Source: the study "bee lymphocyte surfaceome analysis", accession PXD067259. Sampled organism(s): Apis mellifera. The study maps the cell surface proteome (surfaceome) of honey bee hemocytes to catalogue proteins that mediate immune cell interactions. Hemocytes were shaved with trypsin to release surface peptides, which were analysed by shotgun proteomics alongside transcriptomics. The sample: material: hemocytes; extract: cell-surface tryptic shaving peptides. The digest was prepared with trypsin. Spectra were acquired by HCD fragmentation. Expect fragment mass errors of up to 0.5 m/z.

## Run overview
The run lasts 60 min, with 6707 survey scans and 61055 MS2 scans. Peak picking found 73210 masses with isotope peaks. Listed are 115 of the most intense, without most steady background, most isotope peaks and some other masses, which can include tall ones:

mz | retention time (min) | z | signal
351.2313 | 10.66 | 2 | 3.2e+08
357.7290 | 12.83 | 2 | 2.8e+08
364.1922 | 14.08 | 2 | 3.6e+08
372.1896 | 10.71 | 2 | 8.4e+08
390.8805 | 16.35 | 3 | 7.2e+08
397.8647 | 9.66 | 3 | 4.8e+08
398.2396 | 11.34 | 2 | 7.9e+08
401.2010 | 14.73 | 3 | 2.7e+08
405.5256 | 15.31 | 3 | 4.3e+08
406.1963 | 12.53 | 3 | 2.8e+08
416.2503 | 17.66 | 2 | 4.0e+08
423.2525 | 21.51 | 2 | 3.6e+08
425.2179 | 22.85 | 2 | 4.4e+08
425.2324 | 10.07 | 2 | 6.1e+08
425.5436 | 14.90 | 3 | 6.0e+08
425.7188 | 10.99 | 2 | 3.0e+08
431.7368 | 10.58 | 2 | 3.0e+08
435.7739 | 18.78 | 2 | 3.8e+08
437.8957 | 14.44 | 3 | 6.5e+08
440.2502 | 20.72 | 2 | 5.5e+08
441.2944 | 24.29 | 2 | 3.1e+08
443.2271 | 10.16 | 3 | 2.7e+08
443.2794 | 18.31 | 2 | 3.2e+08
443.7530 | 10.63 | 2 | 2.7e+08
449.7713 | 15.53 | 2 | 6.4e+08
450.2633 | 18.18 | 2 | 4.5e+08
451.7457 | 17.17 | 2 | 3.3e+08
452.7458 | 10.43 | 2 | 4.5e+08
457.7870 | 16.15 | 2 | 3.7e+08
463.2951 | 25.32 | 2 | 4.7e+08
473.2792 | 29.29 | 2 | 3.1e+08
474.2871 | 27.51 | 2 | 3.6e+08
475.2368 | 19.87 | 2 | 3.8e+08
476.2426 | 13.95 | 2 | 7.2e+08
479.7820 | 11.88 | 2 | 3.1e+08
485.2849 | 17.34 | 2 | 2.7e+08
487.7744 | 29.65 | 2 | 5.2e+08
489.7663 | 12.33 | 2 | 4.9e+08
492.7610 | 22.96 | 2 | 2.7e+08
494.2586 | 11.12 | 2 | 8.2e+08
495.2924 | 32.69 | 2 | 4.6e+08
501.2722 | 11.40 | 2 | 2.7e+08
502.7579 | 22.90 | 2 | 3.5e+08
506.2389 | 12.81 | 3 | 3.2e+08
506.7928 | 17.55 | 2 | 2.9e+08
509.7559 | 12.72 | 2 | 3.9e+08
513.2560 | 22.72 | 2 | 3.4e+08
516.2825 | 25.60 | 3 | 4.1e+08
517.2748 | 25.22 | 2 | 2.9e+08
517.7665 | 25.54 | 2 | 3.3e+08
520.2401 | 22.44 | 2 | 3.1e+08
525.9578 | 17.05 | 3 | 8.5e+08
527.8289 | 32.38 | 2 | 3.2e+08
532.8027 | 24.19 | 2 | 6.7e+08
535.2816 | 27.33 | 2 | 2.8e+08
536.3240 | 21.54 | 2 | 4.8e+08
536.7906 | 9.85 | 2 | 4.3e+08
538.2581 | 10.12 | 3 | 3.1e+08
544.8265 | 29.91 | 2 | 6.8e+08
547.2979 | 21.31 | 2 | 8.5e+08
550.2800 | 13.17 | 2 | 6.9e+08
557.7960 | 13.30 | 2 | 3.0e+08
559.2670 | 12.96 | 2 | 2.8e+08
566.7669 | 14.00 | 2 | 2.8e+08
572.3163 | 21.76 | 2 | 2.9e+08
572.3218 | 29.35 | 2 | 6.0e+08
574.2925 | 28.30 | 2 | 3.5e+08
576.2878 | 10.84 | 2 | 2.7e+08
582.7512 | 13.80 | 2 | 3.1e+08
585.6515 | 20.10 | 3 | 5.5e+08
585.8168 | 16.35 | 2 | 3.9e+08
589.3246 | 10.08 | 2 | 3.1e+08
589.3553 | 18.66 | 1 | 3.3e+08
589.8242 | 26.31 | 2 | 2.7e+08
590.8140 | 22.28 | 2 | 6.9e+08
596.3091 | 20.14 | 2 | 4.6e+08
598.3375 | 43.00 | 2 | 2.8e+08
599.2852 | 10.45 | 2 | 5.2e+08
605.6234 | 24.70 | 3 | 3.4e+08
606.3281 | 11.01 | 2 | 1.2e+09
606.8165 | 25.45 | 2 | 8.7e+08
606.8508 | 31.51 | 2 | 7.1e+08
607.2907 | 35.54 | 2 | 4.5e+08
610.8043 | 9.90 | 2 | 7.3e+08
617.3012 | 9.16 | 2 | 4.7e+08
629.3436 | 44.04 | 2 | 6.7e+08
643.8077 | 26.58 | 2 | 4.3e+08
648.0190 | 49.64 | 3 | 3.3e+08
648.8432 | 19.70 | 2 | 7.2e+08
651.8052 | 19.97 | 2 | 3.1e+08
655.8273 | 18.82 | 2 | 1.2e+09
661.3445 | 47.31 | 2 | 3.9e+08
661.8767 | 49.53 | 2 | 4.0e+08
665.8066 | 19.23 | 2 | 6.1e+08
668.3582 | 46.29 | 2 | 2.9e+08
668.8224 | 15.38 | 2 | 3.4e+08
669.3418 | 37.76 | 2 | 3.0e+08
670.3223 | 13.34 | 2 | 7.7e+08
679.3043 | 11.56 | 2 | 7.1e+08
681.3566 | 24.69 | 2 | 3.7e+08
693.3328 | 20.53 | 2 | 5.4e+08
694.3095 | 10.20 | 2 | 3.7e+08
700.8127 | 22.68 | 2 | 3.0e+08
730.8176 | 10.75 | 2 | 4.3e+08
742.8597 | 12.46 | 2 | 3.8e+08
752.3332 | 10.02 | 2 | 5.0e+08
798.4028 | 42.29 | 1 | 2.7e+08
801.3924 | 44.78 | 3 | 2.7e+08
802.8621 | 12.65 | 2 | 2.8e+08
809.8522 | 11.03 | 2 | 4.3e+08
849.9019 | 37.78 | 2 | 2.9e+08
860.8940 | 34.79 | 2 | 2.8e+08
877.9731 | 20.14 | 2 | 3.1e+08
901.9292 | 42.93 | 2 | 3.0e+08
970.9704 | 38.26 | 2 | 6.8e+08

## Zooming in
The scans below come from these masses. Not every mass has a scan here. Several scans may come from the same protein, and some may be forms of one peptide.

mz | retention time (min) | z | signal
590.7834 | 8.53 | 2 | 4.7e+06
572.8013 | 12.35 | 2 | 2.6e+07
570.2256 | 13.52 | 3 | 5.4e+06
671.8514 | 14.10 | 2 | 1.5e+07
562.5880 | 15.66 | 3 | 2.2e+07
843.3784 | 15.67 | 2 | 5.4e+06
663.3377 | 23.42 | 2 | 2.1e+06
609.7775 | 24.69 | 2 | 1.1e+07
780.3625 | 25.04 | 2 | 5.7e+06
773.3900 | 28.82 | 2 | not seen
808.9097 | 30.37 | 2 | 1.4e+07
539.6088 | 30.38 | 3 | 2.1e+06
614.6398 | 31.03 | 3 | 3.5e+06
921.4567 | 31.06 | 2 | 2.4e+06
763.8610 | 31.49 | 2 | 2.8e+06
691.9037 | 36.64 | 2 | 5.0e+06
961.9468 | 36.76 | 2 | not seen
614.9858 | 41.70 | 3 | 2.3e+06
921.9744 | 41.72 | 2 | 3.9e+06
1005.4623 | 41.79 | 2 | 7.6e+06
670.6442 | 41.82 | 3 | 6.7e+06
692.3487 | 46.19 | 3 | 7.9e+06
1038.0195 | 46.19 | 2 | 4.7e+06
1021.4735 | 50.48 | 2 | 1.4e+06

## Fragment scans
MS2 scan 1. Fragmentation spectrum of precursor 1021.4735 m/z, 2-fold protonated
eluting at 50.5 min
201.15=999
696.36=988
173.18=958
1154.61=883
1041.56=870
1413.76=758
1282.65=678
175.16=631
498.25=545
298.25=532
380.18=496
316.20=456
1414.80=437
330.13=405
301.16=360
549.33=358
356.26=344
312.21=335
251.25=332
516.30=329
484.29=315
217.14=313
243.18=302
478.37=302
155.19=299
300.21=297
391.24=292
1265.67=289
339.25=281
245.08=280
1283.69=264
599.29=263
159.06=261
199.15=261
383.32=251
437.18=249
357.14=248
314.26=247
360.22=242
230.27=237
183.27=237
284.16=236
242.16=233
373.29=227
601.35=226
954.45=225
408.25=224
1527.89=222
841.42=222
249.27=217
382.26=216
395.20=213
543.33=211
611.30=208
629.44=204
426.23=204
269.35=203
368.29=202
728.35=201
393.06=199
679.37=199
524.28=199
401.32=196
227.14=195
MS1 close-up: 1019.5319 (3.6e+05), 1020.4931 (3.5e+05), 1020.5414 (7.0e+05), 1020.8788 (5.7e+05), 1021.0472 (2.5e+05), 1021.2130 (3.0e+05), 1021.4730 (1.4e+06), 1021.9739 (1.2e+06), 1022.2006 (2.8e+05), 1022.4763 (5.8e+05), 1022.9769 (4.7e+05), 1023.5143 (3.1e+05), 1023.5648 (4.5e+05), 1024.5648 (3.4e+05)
Peak assignments:
| m/z | ion |
|---|---|
| 175.16 | y1 |
| 391.24 | y3 |
| 478.37 | y4 |
| 549.33 | y5 |
| 696.36 | y6 |
| 1041.56 | y9 |
| 1154.61 | y10 |
| 1282.65 | y11 |
| 1413.76 | y12 |
| 201.15 | b2 |
| 330.13 | b3 |
| 401.32 | b4 |
| 516.30 | b5 |
| 629.44 | b6 |
| 679.37 | y6-NH3 |
| 1265.67 | y11-NH3 |
| 183.27 | b2-H2O |
| 312.21 | b3-H2O |
| 383.32 | b4-H2O |
| 498.25 | b5-H2O |
| 611.30 | b6-H2O |
| 173.18 | a2 |
| 601.35 | a6 |
| 373.29 | a4 or y3-H2O |
| 1283.69 | y11 13C |
| 1414.80 | y12 13C |
Candidates, best first:
- SLEADLMQLTEDFASSER (prob. 99%)
From: Myosin heavy chain, non-muscle isoform X1 (412092, A0A7M7GY82)

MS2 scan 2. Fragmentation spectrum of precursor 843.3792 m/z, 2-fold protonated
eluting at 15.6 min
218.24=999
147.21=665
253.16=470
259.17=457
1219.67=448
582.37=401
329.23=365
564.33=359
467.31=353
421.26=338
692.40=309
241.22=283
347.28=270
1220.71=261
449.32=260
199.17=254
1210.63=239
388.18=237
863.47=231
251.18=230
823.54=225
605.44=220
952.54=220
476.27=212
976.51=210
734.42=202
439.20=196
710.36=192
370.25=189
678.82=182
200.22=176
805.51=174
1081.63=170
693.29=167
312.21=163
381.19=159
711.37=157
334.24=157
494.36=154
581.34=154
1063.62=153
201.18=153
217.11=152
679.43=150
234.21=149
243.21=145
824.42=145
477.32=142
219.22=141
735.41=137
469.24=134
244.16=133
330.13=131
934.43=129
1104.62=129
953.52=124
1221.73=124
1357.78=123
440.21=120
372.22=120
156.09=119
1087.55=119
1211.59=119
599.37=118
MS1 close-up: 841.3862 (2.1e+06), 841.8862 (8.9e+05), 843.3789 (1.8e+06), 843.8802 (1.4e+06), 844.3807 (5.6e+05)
Peak assignments:
| m/z | ion |
|---|---|
| 147.21 | y1 |
| 218.24 | y2 |
| 347.28 | y3 |
| 476.27 | y4 |
| 605.44 | y5 |
| 734.42 | y6 |
| 863.47 | y7 |
| 976.51 | y8 |
| 1104.62 | y9 |
| 1219.67 | y10 |
| 678.82 | y11^2 |
| 217.11 | b2 |
| 467.31 | b4 |
| 582.37 | b5 |
| 710.36 | b6 |
| 823.54 | b7 |
| 952.54 | b8 |
| 1081.63 | b9 |
| 1210.63 | b10 |
| 1087.55 | y9-NH3 |
| 199.17 | b2-H2O |
| 312.21 | b3-H2O |
| 449.32 | b4-H2O |
| 564.33 | b5-H2O |
| 692.40 | b6-H2O |
| 805.51 | b7-H2O |
| 934.43 | b8-H2O |
| 1063.62 | b9-H2O |
| 824.42 | b7 13C |
| 953.52 | b8 13C |
| 1211.59 | b10 13C |
| 1220.71 | y10 13C |
Candidates, best first:
- ESLHDQLEEEEEAK (prob. 99%)
From: Myosin heavy chain, non-muscle isoform X1 (412092, A0A7M7GY82)

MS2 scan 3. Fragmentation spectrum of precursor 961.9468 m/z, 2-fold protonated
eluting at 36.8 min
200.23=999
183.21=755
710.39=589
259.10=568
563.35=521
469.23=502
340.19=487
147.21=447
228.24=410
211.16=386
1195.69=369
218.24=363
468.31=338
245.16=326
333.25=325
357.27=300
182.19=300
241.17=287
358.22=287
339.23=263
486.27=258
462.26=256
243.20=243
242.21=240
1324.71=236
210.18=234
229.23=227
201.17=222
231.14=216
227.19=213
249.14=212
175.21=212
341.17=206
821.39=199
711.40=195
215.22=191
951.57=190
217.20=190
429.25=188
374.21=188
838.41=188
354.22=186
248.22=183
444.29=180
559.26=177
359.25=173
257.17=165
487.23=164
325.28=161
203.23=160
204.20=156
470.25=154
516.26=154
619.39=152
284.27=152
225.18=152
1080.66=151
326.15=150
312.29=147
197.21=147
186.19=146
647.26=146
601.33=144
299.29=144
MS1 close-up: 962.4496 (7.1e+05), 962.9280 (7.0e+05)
Peak assignments:
| m/z | ion |
|---|---|
| 147.21 | y1 |
| 218.24 | y2 |
| 333.25 | y3 |
| 462.26 | y4 |
| 563.35 | y5 |
| 710.39 | y6 |
| 838.41 | y7 |
| 951.57 | y8 |
| 1080.66 | y9 |
| 1195.69 | y10 |
| 1324.71 | y11 |
| 228.24 | b2 |
| 357.27 | b3 |
| 486.27 | b4 |
| 444.29 | y4-H2O |
| 821.39 | y7-NH3 |
| 210.18 | b2-H2O |
| 211.16 | b2-NH3 |
| 339.23 | b3-H2O |
| 340.19 | b3-NH3 |
| 468.31 | b4-H2O |
| 469.23 | b4-NH3 |
| 200.23 | a2 |
| 470.25 | b4-NH3 13C |
Candidates, best first:
- QVEELEDELQFTEDAK (prob. 99%)
From: Myosin heavy chain, non-muscle isoform X1 (412092, A0A7M7GY82)

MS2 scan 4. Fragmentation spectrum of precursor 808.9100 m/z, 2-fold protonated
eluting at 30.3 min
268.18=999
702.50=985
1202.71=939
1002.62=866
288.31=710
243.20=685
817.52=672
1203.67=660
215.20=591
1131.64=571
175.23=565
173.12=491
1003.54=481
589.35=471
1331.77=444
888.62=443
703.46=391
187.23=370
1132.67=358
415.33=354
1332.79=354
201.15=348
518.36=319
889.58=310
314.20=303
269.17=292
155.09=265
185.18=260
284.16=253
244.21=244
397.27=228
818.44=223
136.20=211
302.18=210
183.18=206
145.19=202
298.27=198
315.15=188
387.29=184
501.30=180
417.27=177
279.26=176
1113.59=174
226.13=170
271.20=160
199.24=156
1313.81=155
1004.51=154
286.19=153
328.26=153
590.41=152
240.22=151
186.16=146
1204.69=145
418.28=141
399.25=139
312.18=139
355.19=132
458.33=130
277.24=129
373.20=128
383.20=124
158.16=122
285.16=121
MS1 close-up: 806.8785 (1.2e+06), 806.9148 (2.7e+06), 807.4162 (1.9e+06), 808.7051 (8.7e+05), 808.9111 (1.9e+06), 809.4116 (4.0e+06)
Peak assignments:
| m/z | ion |
|---|---|
| 175.23 | y1 |
| 288.31 | y2 |
| 417.27 | y3 |
| 518.36 | y4 |
| 589.35 | y5 |
| 702.50 | y6 |
| 817.52 | y7 |
| 888.62 | y8 |
| 1002.62 | y9 |
| 1131.64 | y10 |
| 1202.71 | y11 |
| 1331.77 | y12 |
| 173.12 | b2 |
| 286.19 | b3 |
| 415.33 | b4 |
| 158.16 | y1-NH3 |
| 271.20 | y2-NH3 |
| 399.25 | y3-H2O |
| 1113.59 | y10-H2O |
| 1313.81 | y12-H2O |
| 155.09 | b2-H2O |
| 268.18 | b3-H2O |
| 397.27 | b4-H2O |
| 145.19 | a2 |
| 387.29 | a4 |
| 458.33 | a5 |
| 590.41 | y5 13C |
| 703.46 | y6 13C |
| 818.44 | y7 13C |
| 889.58 | y8 13C |
| 1003.54 | y9 13C |
| 1132.67 | y10 13C |
| 1203.67 | y11 13C |
| 1332.79 | y12 13C |
Candidates, best first:
- ATLEAENADLATELR (prob. 99%)
From: Myosin heavy chain, non-muscle isoform X1 (412092, A0A7M7GY82)

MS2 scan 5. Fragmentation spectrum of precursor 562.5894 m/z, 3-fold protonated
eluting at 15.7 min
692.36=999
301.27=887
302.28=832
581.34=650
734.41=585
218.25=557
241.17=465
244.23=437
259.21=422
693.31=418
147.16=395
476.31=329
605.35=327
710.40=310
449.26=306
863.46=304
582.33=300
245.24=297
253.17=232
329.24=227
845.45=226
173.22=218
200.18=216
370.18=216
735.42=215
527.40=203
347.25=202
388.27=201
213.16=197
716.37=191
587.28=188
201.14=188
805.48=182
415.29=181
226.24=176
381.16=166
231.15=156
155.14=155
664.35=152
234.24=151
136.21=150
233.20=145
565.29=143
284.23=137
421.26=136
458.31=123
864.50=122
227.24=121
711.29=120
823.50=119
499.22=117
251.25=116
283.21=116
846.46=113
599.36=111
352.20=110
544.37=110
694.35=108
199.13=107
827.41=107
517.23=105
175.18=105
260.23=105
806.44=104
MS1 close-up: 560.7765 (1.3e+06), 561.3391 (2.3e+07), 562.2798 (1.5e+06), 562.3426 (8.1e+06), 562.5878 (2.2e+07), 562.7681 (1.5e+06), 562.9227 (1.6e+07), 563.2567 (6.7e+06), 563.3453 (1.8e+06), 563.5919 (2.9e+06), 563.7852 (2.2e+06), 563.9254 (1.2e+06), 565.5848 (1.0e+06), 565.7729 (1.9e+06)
The same neutral mass as scan 2, in a different charge state and at about the same time. Recurring here: scan 2's b7, y1, y2, y3, y4, y5, y6 and y7.
Peak assignments:
| m/z | ion |
|---|---|
| 147.16 | y1 |
| 218.25 | y2 |
| 347.25 | y3 |
| 476.31 | y4 |
| 605.35 | y5 |
| 734.41 | y6 |
| 863.46 | y7 |
| 234.24 | b4^2 |
| 710.40 | b6 |
| 823.50 | b7 |
| 200.18 | y2-H2O |
| 329.24 | y3-H2O |
| 458.31 | y4-H2O |
| 716.37 | y6-H2O |
| 199.13 | b2-H2O |
| 449.26 | b4-H2O |
| 692.36 | b6-H2O |
| 805.48 | b7-H2O |
| 693.31 | b6-H2O 13C |
| 711.29 | b6 13C |
| 806.44 | b7-H2O 13C |
| 864.50 | y7 13C |
Candidates, best first:
- ESLHDQLEEEEEAK (prob. 99%)
From: Myosin heavy chain, non-muscle isoform X1 (412092, A0A7M7GY82)

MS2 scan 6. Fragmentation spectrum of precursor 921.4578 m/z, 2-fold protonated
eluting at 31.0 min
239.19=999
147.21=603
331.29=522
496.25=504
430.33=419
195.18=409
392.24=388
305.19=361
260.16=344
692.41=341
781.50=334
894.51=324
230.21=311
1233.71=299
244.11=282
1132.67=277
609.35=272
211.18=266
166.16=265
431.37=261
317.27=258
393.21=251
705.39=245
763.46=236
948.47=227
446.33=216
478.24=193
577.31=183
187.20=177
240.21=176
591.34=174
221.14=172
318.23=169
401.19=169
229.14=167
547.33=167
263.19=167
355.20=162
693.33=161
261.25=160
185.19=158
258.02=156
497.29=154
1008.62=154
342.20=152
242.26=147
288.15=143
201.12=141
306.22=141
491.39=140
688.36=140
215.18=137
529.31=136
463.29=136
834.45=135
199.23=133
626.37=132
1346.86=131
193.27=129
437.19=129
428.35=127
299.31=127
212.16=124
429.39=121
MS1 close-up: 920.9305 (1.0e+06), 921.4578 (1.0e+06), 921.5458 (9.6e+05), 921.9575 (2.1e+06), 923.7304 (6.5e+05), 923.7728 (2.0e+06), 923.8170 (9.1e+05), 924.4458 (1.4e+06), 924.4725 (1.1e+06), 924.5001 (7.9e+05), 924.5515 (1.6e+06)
Peak assignments:
| m/z | ion |
|---|---|
| 147.21 | y1 |
| 260.16 | y2 |
| 331.29 | y3 |
| 446.33 | y4 |
| 577.31 | y5 |
| 705.39 | y6 |
| 834.45 | y7 |
| 948.47 | y8 |
| 1132.67 | y10 |
| 1233.71 | y11 |
| 1346.86 | y12 |
| 239.19 | b2 |
| 496.25 | b4 |
| 609.35 | b5 |
| 781.50 | b7 |
| 894.51 | b8 |
| 1008.62 | b9 |
| 242.26 | y2-H2O |
| 428.35 | y4-H2O |
| 688.36 | y6-NH3 |
| 221.14 | b2-H2O |
| 478.24 | b4-H2O |
| 591.34 | b5-H2O |
| 692.41 | b6-H2O |
| 763.46 | b7-H2O |
| 211.18 | a2 |
| 497.29 | b4 13C |
Candidates, best first:
- HTQELTALNEQMDALK (prob. 99%)
From: Myosin heavy chain, non-muscle isoform X1 (412092, A0A7M7GY82)

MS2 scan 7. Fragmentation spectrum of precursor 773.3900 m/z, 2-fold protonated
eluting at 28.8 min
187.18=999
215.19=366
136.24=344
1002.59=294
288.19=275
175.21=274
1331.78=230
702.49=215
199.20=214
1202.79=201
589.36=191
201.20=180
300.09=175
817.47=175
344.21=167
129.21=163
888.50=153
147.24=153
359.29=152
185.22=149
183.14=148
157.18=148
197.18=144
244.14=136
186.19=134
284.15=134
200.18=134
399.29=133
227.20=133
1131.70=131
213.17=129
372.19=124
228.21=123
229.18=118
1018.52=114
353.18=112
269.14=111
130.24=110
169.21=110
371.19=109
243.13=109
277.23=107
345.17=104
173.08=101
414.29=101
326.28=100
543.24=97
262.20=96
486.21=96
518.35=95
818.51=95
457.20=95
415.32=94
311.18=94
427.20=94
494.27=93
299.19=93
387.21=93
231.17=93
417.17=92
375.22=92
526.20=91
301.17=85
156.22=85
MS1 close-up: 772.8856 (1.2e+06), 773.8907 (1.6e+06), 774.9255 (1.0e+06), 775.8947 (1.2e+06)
Compared with scan 4, the neutral mass is about 71.04 Da lighter. The peaks in common include that scan's y5, y6, y7, y8, y9, y10, y11 and y12. Moved by the same mass: scan 4's b3 to 215.19 (b2 here), b4 to 344.21 (b3 here).
Peak assignments:
| m/z | ion |
|---|---|
| 175.21 | y1 |
| 288.19 | y2 |
| 417.17 | y3 |
| 518.35 | y4 |
| 589.36 | y5 |
| 702.49 | y6 |
| 817.47 | y7 |
| 888.50 | y8 |
| 1002.59 | y9 |
| 1131.70 | y10 |
| 1202.79 | y11 |
| 1331.78 | y12 |
| 215.19 | b2 |
| 344.21 | b3 |
| 157.18 | y1-H2O |
| 399.29 | y3-H2O |
| 197.18 | b2-H2O |
| 326.28 | b3-H2O |
| 526.20 | b5-H2O |
| 187.18 | a2 |
| 387.21 | a4 |
| 818.51 | y7 13C |
Candidates, best first:
- TLEAENADLATELR (prob. 99%)
From: Myosin heavy chain, non-muscle isoform X1 (412092, A0A7M7GY82)

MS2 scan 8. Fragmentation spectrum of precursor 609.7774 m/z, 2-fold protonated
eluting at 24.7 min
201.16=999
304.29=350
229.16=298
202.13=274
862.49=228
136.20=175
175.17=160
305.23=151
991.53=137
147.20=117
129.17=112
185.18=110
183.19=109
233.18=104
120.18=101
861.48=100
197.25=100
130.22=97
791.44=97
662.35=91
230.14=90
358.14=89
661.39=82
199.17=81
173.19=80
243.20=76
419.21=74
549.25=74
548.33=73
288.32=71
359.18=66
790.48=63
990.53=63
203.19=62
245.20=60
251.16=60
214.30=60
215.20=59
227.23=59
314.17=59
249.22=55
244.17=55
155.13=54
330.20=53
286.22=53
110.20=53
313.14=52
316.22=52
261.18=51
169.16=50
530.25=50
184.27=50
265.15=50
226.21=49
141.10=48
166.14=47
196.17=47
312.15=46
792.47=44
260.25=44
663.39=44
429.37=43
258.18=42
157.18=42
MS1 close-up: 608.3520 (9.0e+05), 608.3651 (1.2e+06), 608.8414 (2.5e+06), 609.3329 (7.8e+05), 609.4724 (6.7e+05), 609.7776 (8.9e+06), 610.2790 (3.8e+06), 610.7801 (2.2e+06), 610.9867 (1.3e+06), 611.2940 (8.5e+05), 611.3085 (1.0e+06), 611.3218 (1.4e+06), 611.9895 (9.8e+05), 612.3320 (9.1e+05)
Peak assignments:
| m/z | ion |
|---|---|
| 175.17 | y1 |
| 304.29 | y2 |
| 419.21 | y3 |
| 548.33 | y4 |
| 661.39 | y5 |
| 790.48 | y6 |
| 861.48 | y7 |
| 990.53 | y8 |
| 229.16 | b2 |
| 358.14 | b3 |
| 429.37 | b4 |
| 157.18 | y1-H2O |
| 286.22 | y2-H2O |
| 201.16 | a2 |
| 330.20 | a3 |
Candidates, best first:
- DLEAELEDER (prob. 99%)
From: Myosin heavy chain, non-muscle isoform X1 (412092, A0A7M7GY82)

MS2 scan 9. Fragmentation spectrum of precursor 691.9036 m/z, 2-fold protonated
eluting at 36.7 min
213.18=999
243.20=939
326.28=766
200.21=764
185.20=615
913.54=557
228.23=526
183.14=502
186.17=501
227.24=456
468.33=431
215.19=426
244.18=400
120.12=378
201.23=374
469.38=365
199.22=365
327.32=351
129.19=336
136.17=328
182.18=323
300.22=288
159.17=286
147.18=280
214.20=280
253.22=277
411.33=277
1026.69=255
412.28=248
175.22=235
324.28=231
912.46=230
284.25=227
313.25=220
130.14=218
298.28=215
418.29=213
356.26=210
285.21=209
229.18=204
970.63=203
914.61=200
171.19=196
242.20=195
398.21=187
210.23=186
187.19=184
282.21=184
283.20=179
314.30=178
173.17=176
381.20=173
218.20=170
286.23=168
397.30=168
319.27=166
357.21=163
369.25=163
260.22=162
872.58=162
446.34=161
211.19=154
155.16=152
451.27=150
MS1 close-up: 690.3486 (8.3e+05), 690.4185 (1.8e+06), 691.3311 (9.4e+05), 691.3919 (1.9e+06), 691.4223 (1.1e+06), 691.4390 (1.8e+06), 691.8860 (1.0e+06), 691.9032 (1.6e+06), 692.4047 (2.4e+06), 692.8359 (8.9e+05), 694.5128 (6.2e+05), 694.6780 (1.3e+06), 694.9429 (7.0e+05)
Peak assignments:
| m/z | ion |
|---|---|
| 147.18 | y1 |
| 218.20 | y2 |
| 418.29 | y4 |
| 872.58 | y8 |
| 228.23 | b2 |
| 398.21 | b4 |
| 129.19 | y1-H2O |
| 210.23 | b2-H2O |
| 324.28 | b3-NH3 |
| 381.20 | b4-NH3 |
| 313.25 | a3 |
| 200.21 | a2 or y2-H2O |
Candidates, best first:
- QVLGLNVQLAEAK (prob. 90%)
From: Myosin heavy chain, non-muscle isoform X1 (412092, A0A7M7GY82)

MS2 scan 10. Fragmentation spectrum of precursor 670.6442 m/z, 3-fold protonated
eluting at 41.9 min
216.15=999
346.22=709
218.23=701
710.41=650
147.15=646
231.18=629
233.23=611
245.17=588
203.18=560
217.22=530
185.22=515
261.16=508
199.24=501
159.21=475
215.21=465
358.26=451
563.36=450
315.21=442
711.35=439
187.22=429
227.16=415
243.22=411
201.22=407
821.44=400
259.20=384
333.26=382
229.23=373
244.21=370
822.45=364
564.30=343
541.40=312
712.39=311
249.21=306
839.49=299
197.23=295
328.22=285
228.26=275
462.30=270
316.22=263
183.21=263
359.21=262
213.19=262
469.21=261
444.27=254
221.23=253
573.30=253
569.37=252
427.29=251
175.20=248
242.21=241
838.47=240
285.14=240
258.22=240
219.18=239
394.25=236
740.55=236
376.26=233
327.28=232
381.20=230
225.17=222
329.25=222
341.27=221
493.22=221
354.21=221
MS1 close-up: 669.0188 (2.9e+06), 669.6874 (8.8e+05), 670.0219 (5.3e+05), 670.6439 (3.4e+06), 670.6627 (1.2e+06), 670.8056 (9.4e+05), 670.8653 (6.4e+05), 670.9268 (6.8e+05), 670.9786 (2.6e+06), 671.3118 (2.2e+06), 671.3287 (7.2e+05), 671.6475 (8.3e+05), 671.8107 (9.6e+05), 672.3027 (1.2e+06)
Compared with scan 3, this peptide measures about 87.03 Da heavier. Recurring here: scan 3's y1, y2, y3, y4, y5, y6 and y7. Shifted by that mass: that scan's b2 to 315.21 (b3 here), b3 to 444.27 (b4 here), b4 to 573.30 (b5 here).
Peak assignments:
| m/z | ion |
|---|---|
| 147.15 | y1 |
| 218.23 | y2 |
| 333.26 | y3 |
| 462.30 | y4 |
| 563.36 | y5 |
| 710.41 | y6 |
| 838.47 | y7 |
| 216.15 | b2 |
| 315.21 | b3 |
| 444.27 | b4 |
| 573.30 | b5 |
| 839.49 | b14^2 or y14-H2O^2 |
Candidates, best first:
- SQVEELEDELQFTEDAK (prob. 99%)
From: Myosin heavy chain, non-muscle isoform X1 (412092, A0A7M7GY82)

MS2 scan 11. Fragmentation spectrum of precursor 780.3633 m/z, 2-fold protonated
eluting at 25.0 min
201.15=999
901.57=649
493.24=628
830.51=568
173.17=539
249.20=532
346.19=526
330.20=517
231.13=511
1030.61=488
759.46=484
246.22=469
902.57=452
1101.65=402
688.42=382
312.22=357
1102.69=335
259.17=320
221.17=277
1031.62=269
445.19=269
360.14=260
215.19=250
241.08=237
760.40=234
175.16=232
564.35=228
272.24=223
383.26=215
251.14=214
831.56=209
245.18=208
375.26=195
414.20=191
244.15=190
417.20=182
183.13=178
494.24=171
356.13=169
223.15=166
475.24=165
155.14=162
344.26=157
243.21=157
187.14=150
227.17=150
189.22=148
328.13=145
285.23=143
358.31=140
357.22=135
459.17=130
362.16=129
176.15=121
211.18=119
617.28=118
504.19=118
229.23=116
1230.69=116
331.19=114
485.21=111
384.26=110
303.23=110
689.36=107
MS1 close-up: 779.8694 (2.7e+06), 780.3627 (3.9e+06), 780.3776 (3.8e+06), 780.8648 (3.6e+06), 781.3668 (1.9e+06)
Peak assignments:
| m/z | ion |
|---|---|
| 175.16 | y1 |
| 246.22 | y2 |
| 375.26 | y3 |
| 504.19 | y4 |
| 617.28 | y5 |
| 688.42 | y6 |
| 759.46 | y7 |
| 830.51 | y8 |
| 901.57 | y9 |
| 1030.61 | y10 |
| 1101.65 | y11 |
| 1230.69 | y12 |
| 201.15 | b2 |
| 330.20 | b3 |
| 459.17 | b4 |
| 229.23 | y2-NH3 |
| 358.31 | y3-NH3 |
| 183.13 | b2-H2O |
| 312.22 | b3-H2O |
| 173.17 | a2 |
| 689.36 | y6 13C |
| 760.40 | y7 13C |
| 831.56 | y8 13C |
| 902.57 | y9 13C |
| 1031.62 | y10 13C |
| 1102.69 | y11 13C |
Candidates, best first:
- AEEEAEAAAALEEAR (prob. 99%)
From: Myosin heavy chain, non-muscle isoform X1 (412092, A0A7M7GY82)

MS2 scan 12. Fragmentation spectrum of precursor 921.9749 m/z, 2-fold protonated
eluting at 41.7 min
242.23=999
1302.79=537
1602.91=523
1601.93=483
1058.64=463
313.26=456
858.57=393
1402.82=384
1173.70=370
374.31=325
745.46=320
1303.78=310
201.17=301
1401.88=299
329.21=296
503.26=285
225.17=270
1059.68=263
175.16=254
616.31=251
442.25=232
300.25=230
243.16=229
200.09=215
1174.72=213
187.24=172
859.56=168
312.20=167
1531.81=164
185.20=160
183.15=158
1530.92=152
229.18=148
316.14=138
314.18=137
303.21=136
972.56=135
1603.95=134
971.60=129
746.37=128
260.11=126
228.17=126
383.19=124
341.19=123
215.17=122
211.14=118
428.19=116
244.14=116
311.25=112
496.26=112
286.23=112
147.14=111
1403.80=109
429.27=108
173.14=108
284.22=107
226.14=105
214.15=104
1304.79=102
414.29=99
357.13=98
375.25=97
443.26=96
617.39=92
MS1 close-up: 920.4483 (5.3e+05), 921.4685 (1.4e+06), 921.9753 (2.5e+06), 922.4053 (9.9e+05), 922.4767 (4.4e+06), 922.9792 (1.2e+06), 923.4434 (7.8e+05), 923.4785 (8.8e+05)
Peak assignments:
| m/z | ion |
|---|---|
| 175.16 | y1 |
| 303.21 | y2 |
| 374.31 | y3 |
| 503.26 | y4 |
| 616.31 | y5 |
| 745.46 | y6 |
| 858.57 | y7 |
| 971.60 | y8 |
| 1058.64 | y9 |
| 1173.70 | y10 |
| 1302.79 | y11 |
| 1401.88 | y12 |
| 1530.92 | y13 |
| 1601.93 | y14 |
| 242.23 | b2 |
| 313.26 | b3 |
| 442.25 | b4 |
| 286.23 | y2-NH3 |
| 225.17 | b2-NH3 |
| 214.15 | a2 |
| 414.29 | a4 |
| 375.25 | y3 13C |
| 443.26 | b4 13C |
| 617.39 | y5 13C |
| 746.37 | y6 13C |
| 859.56 | y7 13C |
| 1059.68 | y9 13C |
| 1174.72 | y10 13C |
| 1303.78 | y11 13C |
| 1531.81 | y13 13C |
| 1602.91 | y14 13C |
Candidates, best first:
- IQAEVEDSIIELEAQR (prob. 99%)
From: Myosin heavy chain, non-muscle isoform X1 (412092, A0A7M7GY82)

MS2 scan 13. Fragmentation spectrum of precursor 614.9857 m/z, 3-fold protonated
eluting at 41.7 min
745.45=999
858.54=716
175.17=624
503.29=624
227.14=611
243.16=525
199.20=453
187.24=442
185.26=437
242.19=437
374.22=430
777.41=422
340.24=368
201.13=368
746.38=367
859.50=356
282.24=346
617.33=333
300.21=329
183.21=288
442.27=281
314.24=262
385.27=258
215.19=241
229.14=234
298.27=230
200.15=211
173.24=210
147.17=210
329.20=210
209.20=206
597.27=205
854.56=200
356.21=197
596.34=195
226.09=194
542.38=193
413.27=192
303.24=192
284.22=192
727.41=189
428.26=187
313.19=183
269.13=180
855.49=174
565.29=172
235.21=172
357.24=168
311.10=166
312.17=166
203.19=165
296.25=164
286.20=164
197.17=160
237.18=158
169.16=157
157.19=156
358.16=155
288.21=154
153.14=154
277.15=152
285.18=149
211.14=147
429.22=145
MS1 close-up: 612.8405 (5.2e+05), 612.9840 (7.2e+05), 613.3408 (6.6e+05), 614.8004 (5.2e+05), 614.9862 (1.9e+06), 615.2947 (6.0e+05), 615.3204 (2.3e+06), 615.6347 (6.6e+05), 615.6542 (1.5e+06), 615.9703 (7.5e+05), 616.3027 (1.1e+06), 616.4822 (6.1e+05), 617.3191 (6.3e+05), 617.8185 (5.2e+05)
The same neutral mass as scan 12, at another charge and at about the same time. Shared peaks include that scan's b3, b4, y1, y2, y3, y4, y6 and y7.
Peak assignments:
| m/z | ion |
|---|---|
| 175.17 | y1 |
| 303.24 | y2 |
| 374.22 | y3 |
| 503.29 | y4 |
| 745.45 | y6 |
| 858.54 | y7 |
| 242.19 | b2 |
| 313.19 | b3 |
| 442.27 | b4 |
| 286.20 | y2-NH3 |
| 356.21 | y3-H2O |
| 727.41 | y6-H2O |
| 296.25 | b3-NH3 |
| 157.19 | y1-H2O or b3^2 |
| 746.38 | y6 13C |
| 859.50 | y7 13C |
Candidates, best first:
- IQAEVEDSIIELEAQR (prob. 99%)
From: Myosin heavy chain, non-muscle isoform X1 (412092, A0A7M7GY82)

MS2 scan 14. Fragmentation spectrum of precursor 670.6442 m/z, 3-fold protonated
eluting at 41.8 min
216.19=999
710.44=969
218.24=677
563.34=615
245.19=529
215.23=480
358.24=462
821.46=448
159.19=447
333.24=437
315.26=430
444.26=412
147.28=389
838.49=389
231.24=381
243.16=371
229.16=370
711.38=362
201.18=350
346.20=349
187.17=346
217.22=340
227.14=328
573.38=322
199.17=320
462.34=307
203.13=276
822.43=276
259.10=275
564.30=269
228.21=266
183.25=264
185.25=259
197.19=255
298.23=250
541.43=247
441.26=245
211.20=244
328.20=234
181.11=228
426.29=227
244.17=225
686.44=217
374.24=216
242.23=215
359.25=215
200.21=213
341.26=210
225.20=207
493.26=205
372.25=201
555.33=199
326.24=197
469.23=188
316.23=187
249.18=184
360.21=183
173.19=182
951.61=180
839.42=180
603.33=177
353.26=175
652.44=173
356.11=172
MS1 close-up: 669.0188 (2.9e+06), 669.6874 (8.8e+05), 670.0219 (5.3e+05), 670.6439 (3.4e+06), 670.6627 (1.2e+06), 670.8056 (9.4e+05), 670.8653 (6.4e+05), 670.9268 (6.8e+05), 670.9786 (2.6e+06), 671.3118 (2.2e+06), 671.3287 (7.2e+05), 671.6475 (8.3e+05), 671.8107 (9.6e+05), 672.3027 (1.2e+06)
Same precursor as scan 10 and at about the same time. Recurring here: scan 10's b5, y1, y2, y3, y4, y5, y6 and y7.
Peak assignments:
| m/z | ion |
|---|---|
| 147.28 | y1 |
| 218.24 | y2 |
| 333.24 | y3 |
| 462.34 | y4 |
| 563.34 | y5 |
| 710.44 | y6 |
| 838.49 | y7 |
| 951.61 | y8 |
| 216.19 | b2 |
| 315.26 | b3 |
| 444.26 | b4 |
| 573.38 | b5 |
| 686.44 | b6 |
| 199.17 | b2-NH3 |
| 298.23 | b3-NH3 |
| 426.29 | b4-H2O |
| 555.33 | b5-H2O |
| 564.30 | y5 13C |
| 711.38 | y6 13C |
Candidates, best first:
- SQVEELEDELQFTEDAK (prob. 99%)
From: Myosin heavy chain, non-muscle isoform X1 (412092, A0A7M7GY82)

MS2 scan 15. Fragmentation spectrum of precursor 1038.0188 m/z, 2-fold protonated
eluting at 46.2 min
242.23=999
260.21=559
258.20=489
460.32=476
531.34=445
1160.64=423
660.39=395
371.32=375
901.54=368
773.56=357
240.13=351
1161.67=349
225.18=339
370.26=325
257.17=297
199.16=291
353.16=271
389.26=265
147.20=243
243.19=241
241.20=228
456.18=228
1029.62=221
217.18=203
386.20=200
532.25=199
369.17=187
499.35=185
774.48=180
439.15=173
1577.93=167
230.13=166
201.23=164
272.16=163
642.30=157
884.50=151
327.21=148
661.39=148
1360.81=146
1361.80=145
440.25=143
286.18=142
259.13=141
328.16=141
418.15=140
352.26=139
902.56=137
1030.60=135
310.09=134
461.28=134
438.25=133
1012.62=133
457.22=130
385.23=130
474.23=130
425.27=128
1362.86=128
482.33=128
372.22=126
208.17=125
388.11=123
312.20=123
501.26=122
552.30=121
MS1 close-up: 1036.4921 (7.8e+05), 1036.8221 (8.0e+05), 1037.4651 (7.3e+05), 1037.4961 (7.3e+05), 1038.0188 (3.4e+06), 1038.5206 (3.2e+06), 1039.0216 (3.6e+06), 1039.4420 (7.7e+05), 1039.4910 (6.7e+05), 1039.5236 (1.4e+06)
Peak assignments:
| m/z | ion |
|---|---|
| 147.20 | y1 |
| 260.21 | y2 |
| 389.26 | y3 |
| 460.32 | y4 |
| 531.34 | y5 |
| 660.39 | y6 |
| 773.56 | y7 |
| 901.54 | y8 |
| 1029.62 | y9 |
| 1160.64 | y10 |
| 1360.81 | y12 |
| 242.23 | b2 |
| 370.26 | b3 |
| 499.35 | b4 |
| 371.32 | y3-H2O |
| 642.30 | y6-H2O |
| 884.50 | y8-NH3 |
| 1012.62 | y9-NH3 |
| 225.18 | b2-NH3 |
| 352.26 | b3-H2O |
| 353.16 | b3-NH3 |
| 482.33 | b4-NH3 |
| 461.28 | y4 13C |
| 532.25 | y5 13C |
| 661.39 | y6 13C |
| 774.48 | y7 13C |
| 902.56 | y8 13C |
| 1030.60 | y9 13C |
| 1161.67 | y10 13C |
| 1361.80 | y12 13C |
Candidates, best first:
- LQQESESIMQQLEAAELK (prob. 99%)
From: Myosin heavy chain, non-muscle isoform X1 (412092, A0A7M7GY82)

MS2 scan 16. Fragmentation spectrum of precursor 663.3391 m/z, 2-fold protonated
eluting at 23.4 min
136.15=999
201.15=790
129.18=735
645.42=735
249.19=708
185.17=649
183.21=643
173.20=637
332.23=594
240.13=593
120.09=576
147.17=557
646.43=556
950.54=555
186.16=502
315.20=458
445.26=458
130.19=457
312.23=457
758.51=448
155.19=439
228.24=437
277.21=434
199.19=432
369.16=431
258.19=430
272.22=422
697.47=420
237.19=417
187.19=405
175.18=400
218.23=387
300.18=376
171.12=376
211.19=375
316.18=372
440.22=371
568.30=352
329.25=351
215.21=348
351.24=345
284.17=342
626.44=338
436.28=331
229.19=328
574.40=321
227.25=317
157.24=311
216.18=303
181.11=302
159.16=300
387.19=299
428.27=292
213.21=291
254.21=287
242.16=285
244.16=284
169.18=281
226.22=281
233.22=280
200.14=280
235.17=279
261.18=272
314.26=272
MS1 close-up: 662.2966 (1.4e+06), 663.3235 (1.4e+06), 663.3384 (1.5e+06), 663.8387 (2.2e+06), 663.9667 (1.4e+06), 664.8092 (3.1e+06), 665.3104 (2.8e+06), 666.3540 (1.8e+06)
Peak assignments:
| m/z | ion |
|---|---|
| 147.17 | y1 |
| 218.23 | y2 |
| 332.23 | y3 |
| 445.26 | y4 |
| 574.40 | y5 |
| 645.42 | y6 |
| 758.51 | y7 |
| 183.21 | b2 |
| 312.23 | b3 |
| 440.22 | b4 |
| 568.30 | b5 |
| 129.18 | y1-H2O |
| 314.26 | y3-H2O |
| 428.27 | y4-NH3 |
| 155.19 | a2 |
| 284.17 | a3 |
Candidates, best first:
- [-17.0265]-QAEQQLAEINAK (prob. 99%)
From: Myosin heavy chain, non-muscle isoform X1 (412092, A0A7M7GY82)

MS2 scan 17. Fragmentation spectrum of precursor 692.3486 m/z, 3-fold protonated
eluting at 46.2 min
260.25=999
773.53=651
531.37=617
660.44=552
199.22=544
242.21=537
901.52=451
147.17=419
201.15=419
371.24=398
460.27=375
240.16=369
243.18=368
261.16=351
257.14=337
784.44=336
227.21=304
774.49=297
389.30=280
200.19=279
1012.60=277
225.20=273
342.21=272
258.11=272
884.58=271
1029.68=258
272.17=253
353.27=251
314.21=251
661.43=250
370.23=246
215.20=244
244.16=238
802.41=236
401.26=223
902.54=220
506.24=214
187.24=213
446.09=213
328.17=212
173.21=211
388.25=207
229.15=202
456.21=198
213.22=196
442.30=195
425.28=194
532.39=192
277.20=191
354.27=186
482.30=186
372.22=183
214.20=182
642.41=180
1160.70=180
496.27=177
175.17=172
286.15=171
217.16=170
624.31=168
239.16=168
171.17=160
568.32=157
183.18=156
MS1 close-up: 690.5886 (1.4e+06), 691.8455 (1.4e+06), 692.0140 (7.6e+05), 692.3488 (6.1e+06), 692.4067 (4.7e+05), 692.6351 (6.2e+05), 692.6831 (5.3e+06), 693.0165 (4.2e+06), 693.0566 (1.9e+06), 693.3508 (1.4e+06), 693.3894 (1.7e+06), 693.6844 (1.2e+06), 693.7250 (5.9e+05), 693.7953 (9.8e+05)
Same neutral mass as scan 15, at another charge and at about the same time. The peaks in common include that scan's y3, y4, y5, y6, y7, y8, y9 and y10.
Peak assignments:
| m/z | ion |
|---|---|
| 147.17 | y1 |
| 260.25 | y2 |
| 389.30 | y3 |
| 460.27 | y4 |
| 531.37 | y5 |
| 660.44 | y6 |
| 773.53 | y7 |
| 901.52 | y8 |
| 1029.68 | y9 |
| 1160.70 | y10 |
| 242.21 | b2 |
| 370.23 | b3 |
| 802.41 | b7 |
| 371.24 | y3-H2O |
| 442.30 | y4-H2O |
| 642.41 | y6-H2O |
| 1012.60 | y9-NH3 |
| 225.20 | b2-NH3 |
| 353.27 | b3-NH3 |
| 482.30 | b4-NH3 |
| 568.32 | b5-H2O |
| 784.44 | b7-H2O |
| 342.21 | a3 |
| 532.39 | y5 13C |
| 661.43 | y6 13C |
| 774.49 | y7 13C |
| 902.54 | y8 13C |
Candidates, best first:
- LQQESESIMQQLEAAELK (prob. 99%)
From: Myosin heavy chain, non-muscle isoform X1 (412092, A0A7M7GY82)

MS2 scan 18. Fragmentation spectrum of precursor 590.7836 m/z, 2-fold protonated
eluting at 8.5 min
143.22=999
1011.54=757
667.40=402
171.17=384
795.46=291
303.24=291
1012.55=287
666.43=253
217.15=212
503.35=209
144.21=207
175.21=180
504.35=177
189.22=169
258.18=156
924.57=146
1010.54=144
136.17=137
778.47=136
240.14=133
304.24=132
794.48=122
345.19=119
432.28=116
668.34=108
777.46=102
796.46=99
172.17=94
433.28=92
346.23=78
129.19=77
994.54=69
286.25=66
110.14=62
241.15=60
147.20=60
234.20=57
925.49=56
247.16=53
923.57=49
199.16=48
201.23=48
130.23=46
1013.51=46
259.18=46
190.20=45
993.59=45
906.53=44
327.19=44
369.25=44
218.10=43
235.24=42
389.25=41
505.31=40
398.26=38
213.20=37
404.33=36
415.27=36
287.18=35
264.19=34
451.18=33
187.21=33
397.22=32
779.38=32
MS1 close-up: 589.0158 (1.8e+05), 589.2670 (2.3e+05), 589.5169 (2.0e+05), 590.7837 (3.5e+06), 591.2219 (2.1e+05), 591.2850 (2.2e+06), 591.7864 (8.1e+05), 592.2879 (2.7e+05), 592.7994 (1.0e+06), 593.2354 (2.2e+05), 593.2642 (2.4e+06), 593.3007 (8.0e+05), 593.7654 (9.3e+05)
Peak assignments:
| m/z | ion |
|---|---|
| 175.21 | y1 |
| 303.24 | y2 |
| 432.28 | y3 |
| 503.35 | y4 |
| 666.43 | y5 |
| 794.48 | y6 |
| 923.57 | y7 |
| 1010.54 | y8 |
| 171.17 | b2 |
| 258.18 | b3 |
| 286.25 | y2-NH3 |
| 415.27 | y3-NH3 |
| 777.46 | y6-NH3 |
| 906.53 | y7-NH3 |
| 993.59 | y8-NH3 |
| 240.14 | b3-H2O |
| 369.25 | b4-H2O |
| 143.22 | a2 |
| 136.17 | imm Y |
Candidates, best first:
- AVSEQYAEQR (prob. 99%)
From: Myosin heavy chain, non-muscle isoform X1 (412092, A0A7M7GY82)

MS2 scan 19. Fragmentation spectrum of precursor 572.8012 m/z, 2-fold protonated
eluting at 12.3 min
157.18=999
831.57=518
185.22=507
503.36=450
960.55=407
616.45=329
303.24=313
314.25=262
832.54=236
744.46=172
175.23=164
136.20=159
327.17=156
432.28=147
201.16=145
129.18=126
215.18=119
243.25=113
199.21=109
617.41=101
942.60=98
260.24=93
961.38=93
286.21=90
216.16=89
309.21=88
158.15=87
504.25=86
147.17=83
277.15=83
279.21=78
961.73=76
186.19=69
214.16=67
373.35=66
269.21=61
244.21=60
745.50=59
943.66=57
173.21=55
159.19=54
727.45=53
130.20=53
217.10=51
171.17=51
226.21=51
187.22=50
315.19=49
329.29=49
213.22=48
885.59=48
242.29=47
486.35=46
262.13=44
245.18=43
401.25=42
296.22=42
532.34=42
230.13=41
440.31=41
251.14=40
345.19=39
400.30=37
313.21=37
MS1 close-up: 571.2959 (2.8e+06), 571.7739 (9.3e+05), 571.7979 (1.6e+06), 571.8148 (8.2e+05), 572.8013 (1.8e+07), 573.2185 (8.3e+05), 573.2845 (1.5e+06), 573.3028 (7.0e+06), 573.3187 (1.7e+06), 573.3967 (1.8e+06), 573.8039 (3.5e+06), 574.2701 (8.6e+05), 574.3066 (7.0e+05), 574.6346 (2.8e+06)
Peak assignments:
| m/z | ion |
|---|---|
| 175.23 | y1 |
| 303.24 | y2 |
| 432.28 | y3 |
| 503.36 | y4 |
| 616.45 | y5 |
| 744.46 | y6 |
| 831.57 | y7 |
| 960.55 | y8 |
| 185.22 | b2 |
| 314.25 | b3 |
| 401.25 | b4 |
| 486.35 | y4-NH3 |
| 727.45 | y6-NH3 |
| 296.22 | b3-H2O |
| 157.18 | a2 |
| 373.35 | a4 |
| 286.21 | a3 or y2-NH3 |
| 942.60 | a9 or y8-H2O |
| 504.25 | y4 13C |
| 617.41 | y5 13C |
| 745.50 | y6 13C |
| 832.54 | y7 13C |
| 961.38 | y8 13C |
Candidates, best first:
- ALESQLAEQR (prob. 99%)
From: Myosin heavy chain, non-muscle isoform X1 (412092, A0A7M7GY82)

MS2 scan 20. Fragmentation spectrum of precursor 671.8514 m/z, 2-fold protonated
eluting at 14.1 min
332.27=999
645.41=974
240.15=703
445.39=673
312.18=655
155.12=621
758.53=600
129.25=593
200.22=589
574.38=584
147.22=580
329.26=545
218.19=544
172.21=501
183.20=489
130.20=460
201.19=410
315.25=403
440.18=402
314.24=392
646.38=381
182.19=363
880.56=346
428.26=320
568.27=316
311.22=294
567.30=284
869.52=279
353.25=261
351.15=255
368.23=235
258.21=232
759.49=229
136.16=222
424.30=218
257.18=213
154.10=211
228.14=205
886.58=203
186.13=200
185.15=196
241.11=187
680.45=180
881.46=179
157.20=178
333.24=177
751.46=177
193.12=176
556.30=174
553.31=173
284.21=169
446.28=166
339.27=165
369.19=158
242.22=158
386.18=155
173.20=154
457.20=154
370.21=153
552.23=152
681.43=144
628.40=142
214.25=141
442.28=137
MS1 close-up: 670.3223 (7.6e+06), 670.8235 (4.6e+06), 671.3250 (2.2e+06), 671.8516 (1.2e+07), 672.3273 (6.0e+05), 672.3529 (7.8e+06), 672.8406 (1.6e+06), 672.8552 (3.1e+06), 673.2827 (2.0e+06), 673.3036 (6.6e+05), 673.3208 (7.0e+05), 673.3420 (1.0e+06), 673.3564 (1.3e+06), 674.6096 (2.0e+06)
Against scan 16, this peptide measures about 17.02 Da heavier. Shared peaks include that scan's y1, y2, y3, y4, y5, y6 and y7. Moved by the same mass: scan 16's b2 to 200.22, b3 to 329.26, b4 to 457.20.
Peak assignments:
| m/z | ion |
|---|---|
| 147.22 | y1 |
| 218.19 | y2 |
| 332.27 | y3 |
| 445.39 | y4 |
| 574.38 | y5 |
| 645.41 | y6 |
| 758.53 | y7 |
| 886.58 | y8 |
| 200.22 | b2 |
| 329.26 | b3 |
| 457.20 | b4 |
| 129.25 | y1-H2O |
| 314.24 | y3-H2O |
| 628.40 | y6-NH3 |
| 869.52 | y8-NH3 |
| 182.19 | b2-H2O |
| 183.20 | b2-NH3 |
| 311.22 | b3-H2O |
| 312.18 | b3-NH3 |
| 567.30 | b5-H2O |
| 568.27 | b5-NH3 |
| 680.45 | b6-H2O |
| 751.46 | b7-H2O |
| 172.21 | a2 |
| 446.28 | y4 13C |
| 646.38 | y6 13C |
| 759.49 | y7 13C |
Candidates, best first:
- QAEQQLAEINAK (prob. 99%)
From: Myosin heavy chain, non-muscle isoform X1 (412092, A0A7M7GY82)

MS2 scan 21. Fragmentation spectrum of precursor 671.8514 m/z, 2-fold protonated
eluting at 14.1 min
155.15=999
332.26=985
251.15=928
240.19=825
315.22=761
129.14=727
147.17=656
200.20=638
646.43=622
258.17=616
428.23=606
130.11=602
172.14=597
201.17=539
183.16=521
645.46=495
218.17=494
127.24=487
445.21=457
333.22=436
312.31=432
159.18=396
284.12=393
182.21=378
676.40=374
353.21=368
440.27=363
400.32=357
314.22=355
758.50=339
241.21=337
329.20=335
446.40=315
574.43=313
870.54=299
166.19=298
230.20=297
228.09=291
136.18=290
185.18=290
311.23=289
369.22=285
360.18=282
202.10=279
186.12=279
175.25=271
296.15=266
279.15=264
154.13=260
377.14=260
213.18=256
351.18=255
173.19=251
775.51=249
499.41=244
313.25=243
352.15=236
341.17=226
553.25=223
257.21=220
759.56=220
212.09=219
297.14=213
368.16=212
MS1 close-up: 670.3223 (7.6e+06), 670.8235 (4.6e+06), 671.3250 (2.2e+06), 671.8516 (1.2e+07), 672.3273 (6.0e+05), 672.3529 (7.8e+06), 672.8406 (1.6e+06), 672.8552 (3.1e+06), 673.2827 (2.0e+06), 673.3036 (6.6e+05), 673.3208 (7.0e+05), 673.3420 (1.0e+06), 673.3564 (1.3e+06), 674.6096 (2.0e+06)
Same precursor as scan 20 and at about the same time. The peaks in common include that scan's b3, y1, y2, y3, y4, y5, y6 and y7.
Peak assignments:
| m/z | ion |
|---|---|
| 147.17 | y1 |
| 218.17 | y2 |
| 332.26 | y3 |
| 445.21 | y4 |
| 574.43 | y5 |
| 645.46 | y6 |
| 758.50 | y7 |
| 200.20 | b2 |
| 329.20 | b3 |
| 129.14 | y1-H2O |
| 314.22 | y3-H2O |
| 183.16 | b2-NH3 |
| 311.23 | b3-H2O |
| 440.27 | b4-NH3 |
| 172.14 | a2 |
Candidates, best first:
- QAEQQLAEINAK (prob. 99%)
From: Myosin heavy chain, non-muscle isoform X1 (412092, A0A7M7GY82)

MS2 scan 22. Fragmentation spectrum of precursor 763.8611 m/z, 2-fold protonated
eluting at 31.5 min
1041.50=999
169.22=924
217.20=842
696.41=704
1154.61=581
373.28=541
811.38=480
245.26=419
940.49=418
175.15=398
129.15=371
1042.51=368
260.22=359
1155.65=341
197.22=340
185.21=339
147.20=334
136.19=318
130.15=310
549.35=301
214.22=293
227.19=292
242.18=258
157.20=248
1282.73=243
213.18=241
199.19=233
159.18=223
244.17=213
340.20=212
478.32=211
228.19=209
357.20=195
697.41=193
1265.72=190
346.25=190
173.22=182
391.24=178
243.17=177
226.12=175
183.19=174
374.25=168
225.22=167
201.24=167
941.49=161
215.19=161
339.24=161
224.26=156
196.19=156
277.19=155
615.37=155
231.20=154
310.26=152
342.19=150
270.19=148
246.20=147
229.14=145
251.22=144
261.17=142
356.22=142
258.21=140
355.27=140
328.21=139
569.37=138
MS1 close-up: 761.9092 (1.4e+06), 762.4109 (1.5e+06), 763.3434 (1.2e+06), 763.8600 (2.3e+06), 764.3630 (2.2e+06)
Relative to scan 1, the neutral mass is about 515.22 Da lighter. Shared peaks include that scan's y1, y3, y4, y5, y6, y9, y10 and y11.
Peak assignments:
| m/z | ion |
|---|---|
| 175.15 | y1 |
| 391.24 | y3 |
| 478.32 | y4 |
| 549.35 | y5 |
| 696.41 | y6 |
| 811.38 | y7 |
| 940.49 | y8 |
| 1041.50 | y9 |
| 1154.61 | y10 |
| 1282.73 | y11 |
| 245.26 | b2 |
| 373.28 | b3 |
| 157.20 | y1-H2O |
| 227.19 | b2-H2O |
| 355.27 | b3-H2O |
| 356.22 | b3-NH3 |
| 569.37 | b5-H2O |
| 217.20 | a2 |
| 697.41 | y6 13C |
| 941.49 | y8 13C |
| 1042.51 | y9 13C |
| 1155.65 | y10 13C |
Candidates, best first:
- LMQLTEDFASSER (prob. 99%)
From: Myosin heavy chain, non-muscle isoform X1 (412092, A0A7M7GY82)

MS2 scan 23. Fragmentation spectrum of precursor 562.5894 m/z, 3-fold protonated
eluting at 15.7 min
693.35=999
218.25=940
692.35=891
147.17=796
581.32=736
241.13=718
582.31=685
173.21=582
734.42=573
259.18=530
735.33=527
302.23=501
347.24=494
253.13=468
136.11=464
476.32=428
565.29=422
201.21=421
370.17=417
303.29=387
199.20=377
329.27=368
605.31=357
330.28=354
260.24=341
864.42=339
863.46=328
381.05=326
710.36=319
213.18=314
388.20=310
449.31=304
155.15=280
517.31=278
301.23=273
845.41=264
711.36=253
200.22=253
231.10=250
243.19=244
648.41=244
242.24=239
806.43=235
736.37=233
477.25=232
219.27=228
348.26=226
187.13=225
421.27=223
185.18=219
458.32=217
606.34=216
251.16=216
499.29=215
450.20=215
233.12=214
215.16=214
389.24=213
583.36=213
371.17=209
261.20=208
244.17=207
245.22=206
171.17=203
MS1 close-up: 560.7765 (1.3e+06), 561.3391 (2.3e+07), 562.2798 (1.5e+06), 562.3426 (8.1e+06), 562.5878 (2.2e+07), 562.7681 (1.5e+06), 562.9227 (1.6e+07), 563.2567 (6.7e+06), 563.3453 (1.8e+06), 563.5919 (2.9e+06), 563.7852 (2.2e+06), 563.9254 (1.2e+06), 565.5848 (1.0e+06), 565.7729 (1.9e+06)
Same precursor as scan 5 and at about the same time. Shared peaks include scan 5's b6, y1, y2, y3, y4, y5, y6 and y7.
Peak assignments:
| m/z | ion |
|---|---|
| 147.17 | y1 |
| 218.25 | y2 |
| 347.24 | y3 |
| 476.32 | y4 |
| 605.31 | y5 |
| 734.42 | y6 |
| 863.46 | y7 |
| 710.36 | b6 |
| 458.32 | y4-H2O |
| 845.41 | y7-H2O |
| 449.31 | b4-H2O |
| 692.35 | b6-H2O |
| 302.23 | a3 |
Candidates, best first:
- ESLHDQLEEEEEAK (prob. 99%)
From: Myosin heavy chain, non-muscle isoform X1 (412092, A0A7M7GY82)

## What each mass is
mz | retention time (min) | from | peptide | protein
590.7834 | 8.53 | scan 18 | AVSEQYAEQR | Myosin heavy chain, non-muscle isoform X1 (A0A7M7GY82)
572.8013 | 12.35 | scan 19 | ALESQLAEQR | Myosin heavy chain, non-muscle isoform X1 (A0A7M7GY82)
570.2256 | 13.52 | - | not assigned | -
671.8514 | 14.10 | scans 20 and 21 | QAEQQLAEINAK | Myosin heavy chain, non-muscle isoform X1 (A0A7M7GY82)
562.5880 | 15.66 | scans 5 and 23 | ESLHDQLEEEEEAK | Myosin heavy chain, non-muscle isoform X1 (A0A7M7GY82)
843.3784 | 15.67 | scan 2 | ESLHDQLEEEEEAK | Myosin heavy chain, non-muscle isoform X1 (A0A7M7GY82)
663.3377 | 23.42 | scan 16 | [-17.0265]-QAEQQLAEINAK | Myosin heavy chain, non-muscle isoform X1 (A0A7M7GY82)
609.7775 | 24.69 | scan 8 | DLEAELEDER | Myosin heavy chain, non-muscle isoform X1 (A0A7M7GY82)
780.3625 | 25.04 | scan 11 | AEEEAEAAAALEEAR | Myosin heavy chain, non-muscle isoform X1 (A0A7M7GY82)
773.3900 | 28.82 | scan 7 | TLEAENADLATELR | Myosin heavy chain, non-muscle isoform X1 (A0A7M7GY82)
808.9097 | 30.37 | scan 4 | ATLEAENADLATELR | Myosin heavy chain, non-muscle isoform X1 (A0A7M7GY82)
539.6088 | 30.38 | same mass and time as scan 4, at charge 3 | ATLEAENADLATELR | Myosin heavy chain, non-muscle isoform X1 (A0A7M7GY82)
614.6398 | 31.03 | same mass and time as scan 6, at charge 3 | HTQELTALNEQMDALK | Myosin heavy chain, non-muscle isoform X1 (A0A7M7GY82)
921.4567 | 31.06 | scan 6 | HTQELTALNEQMDALK | Myosin heavy chain, non-muscle isoform X1 (A0A7M7GY82)
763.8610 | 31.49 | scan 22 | LMQLTEDFASSER | Myosin heavy chain, non-muscle isoform X1 (A0A7M7GY82)
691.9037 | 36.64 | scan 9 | QVLGLNVQLAEAK | Myosin heavy chain, non-muscle isoform X1 (A0A7M7GY82)
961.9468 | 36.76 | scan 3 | QVEELEDELQFTEDAK | Myosin heavy chain, non-muscle isoform X1 (A0A7M7GY82)
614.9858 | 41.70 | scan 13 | IQAEVEDSIIELEAQR | Myosin heavy chain, non-muscle isoform X1 (A0A7M7GY82)
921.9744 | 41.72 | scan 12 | IQAEVEDSIIELEAQR | Myosin heavy chain, non-muscle isoform X1 (A0A7M7GY82)
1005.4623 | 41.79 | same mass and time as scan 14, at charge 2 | SQVEELEDELQFTEDAK | Myosin heavy chain, non-muscle isoform X1 (A0A7M7GY82)
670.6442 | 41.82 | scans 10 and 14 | SQVEELEDELQFTEDAK | Myosin heavy chain, non-muscle isoform X1 (A0A7M7GY82)
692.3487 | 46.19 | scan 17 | LQQESESIMQQLEAAELK | Myosin heavy chain, non-muscle isoform X1 (A0A7M7GY82)
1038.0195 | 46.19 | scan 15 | LQQESESIMQQLEAAELK | Myosin heavy chain, non-muscle isoform X1 (A0A7M7GY82)
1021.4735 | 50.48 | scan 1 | SLEADLMQLTEDFASSER | Myosin heavy chain, non-muscle isoform X1 (A0A7M7GY82)

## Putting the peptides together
- Scans 1, 2, 3, 4, 5, 6, 7, 8, 9, 10, 11, 12, 13, 14, 15, 16, 17, 18, 19, 20, 21, 22 and 23: 16 peptides of Myosin heavy chain, non-muscle isoform X1 (412092, A0A7M7GY82). These scans cover residues 1214-1229, 1240-1254, 1269-1280, 1298-1315, 1359-1372, 1378-1390, 1393-1407, 1438-1453, 1475-1484, 1549-1575, 1613-1622 and 1697-1714 of its 1983 residues.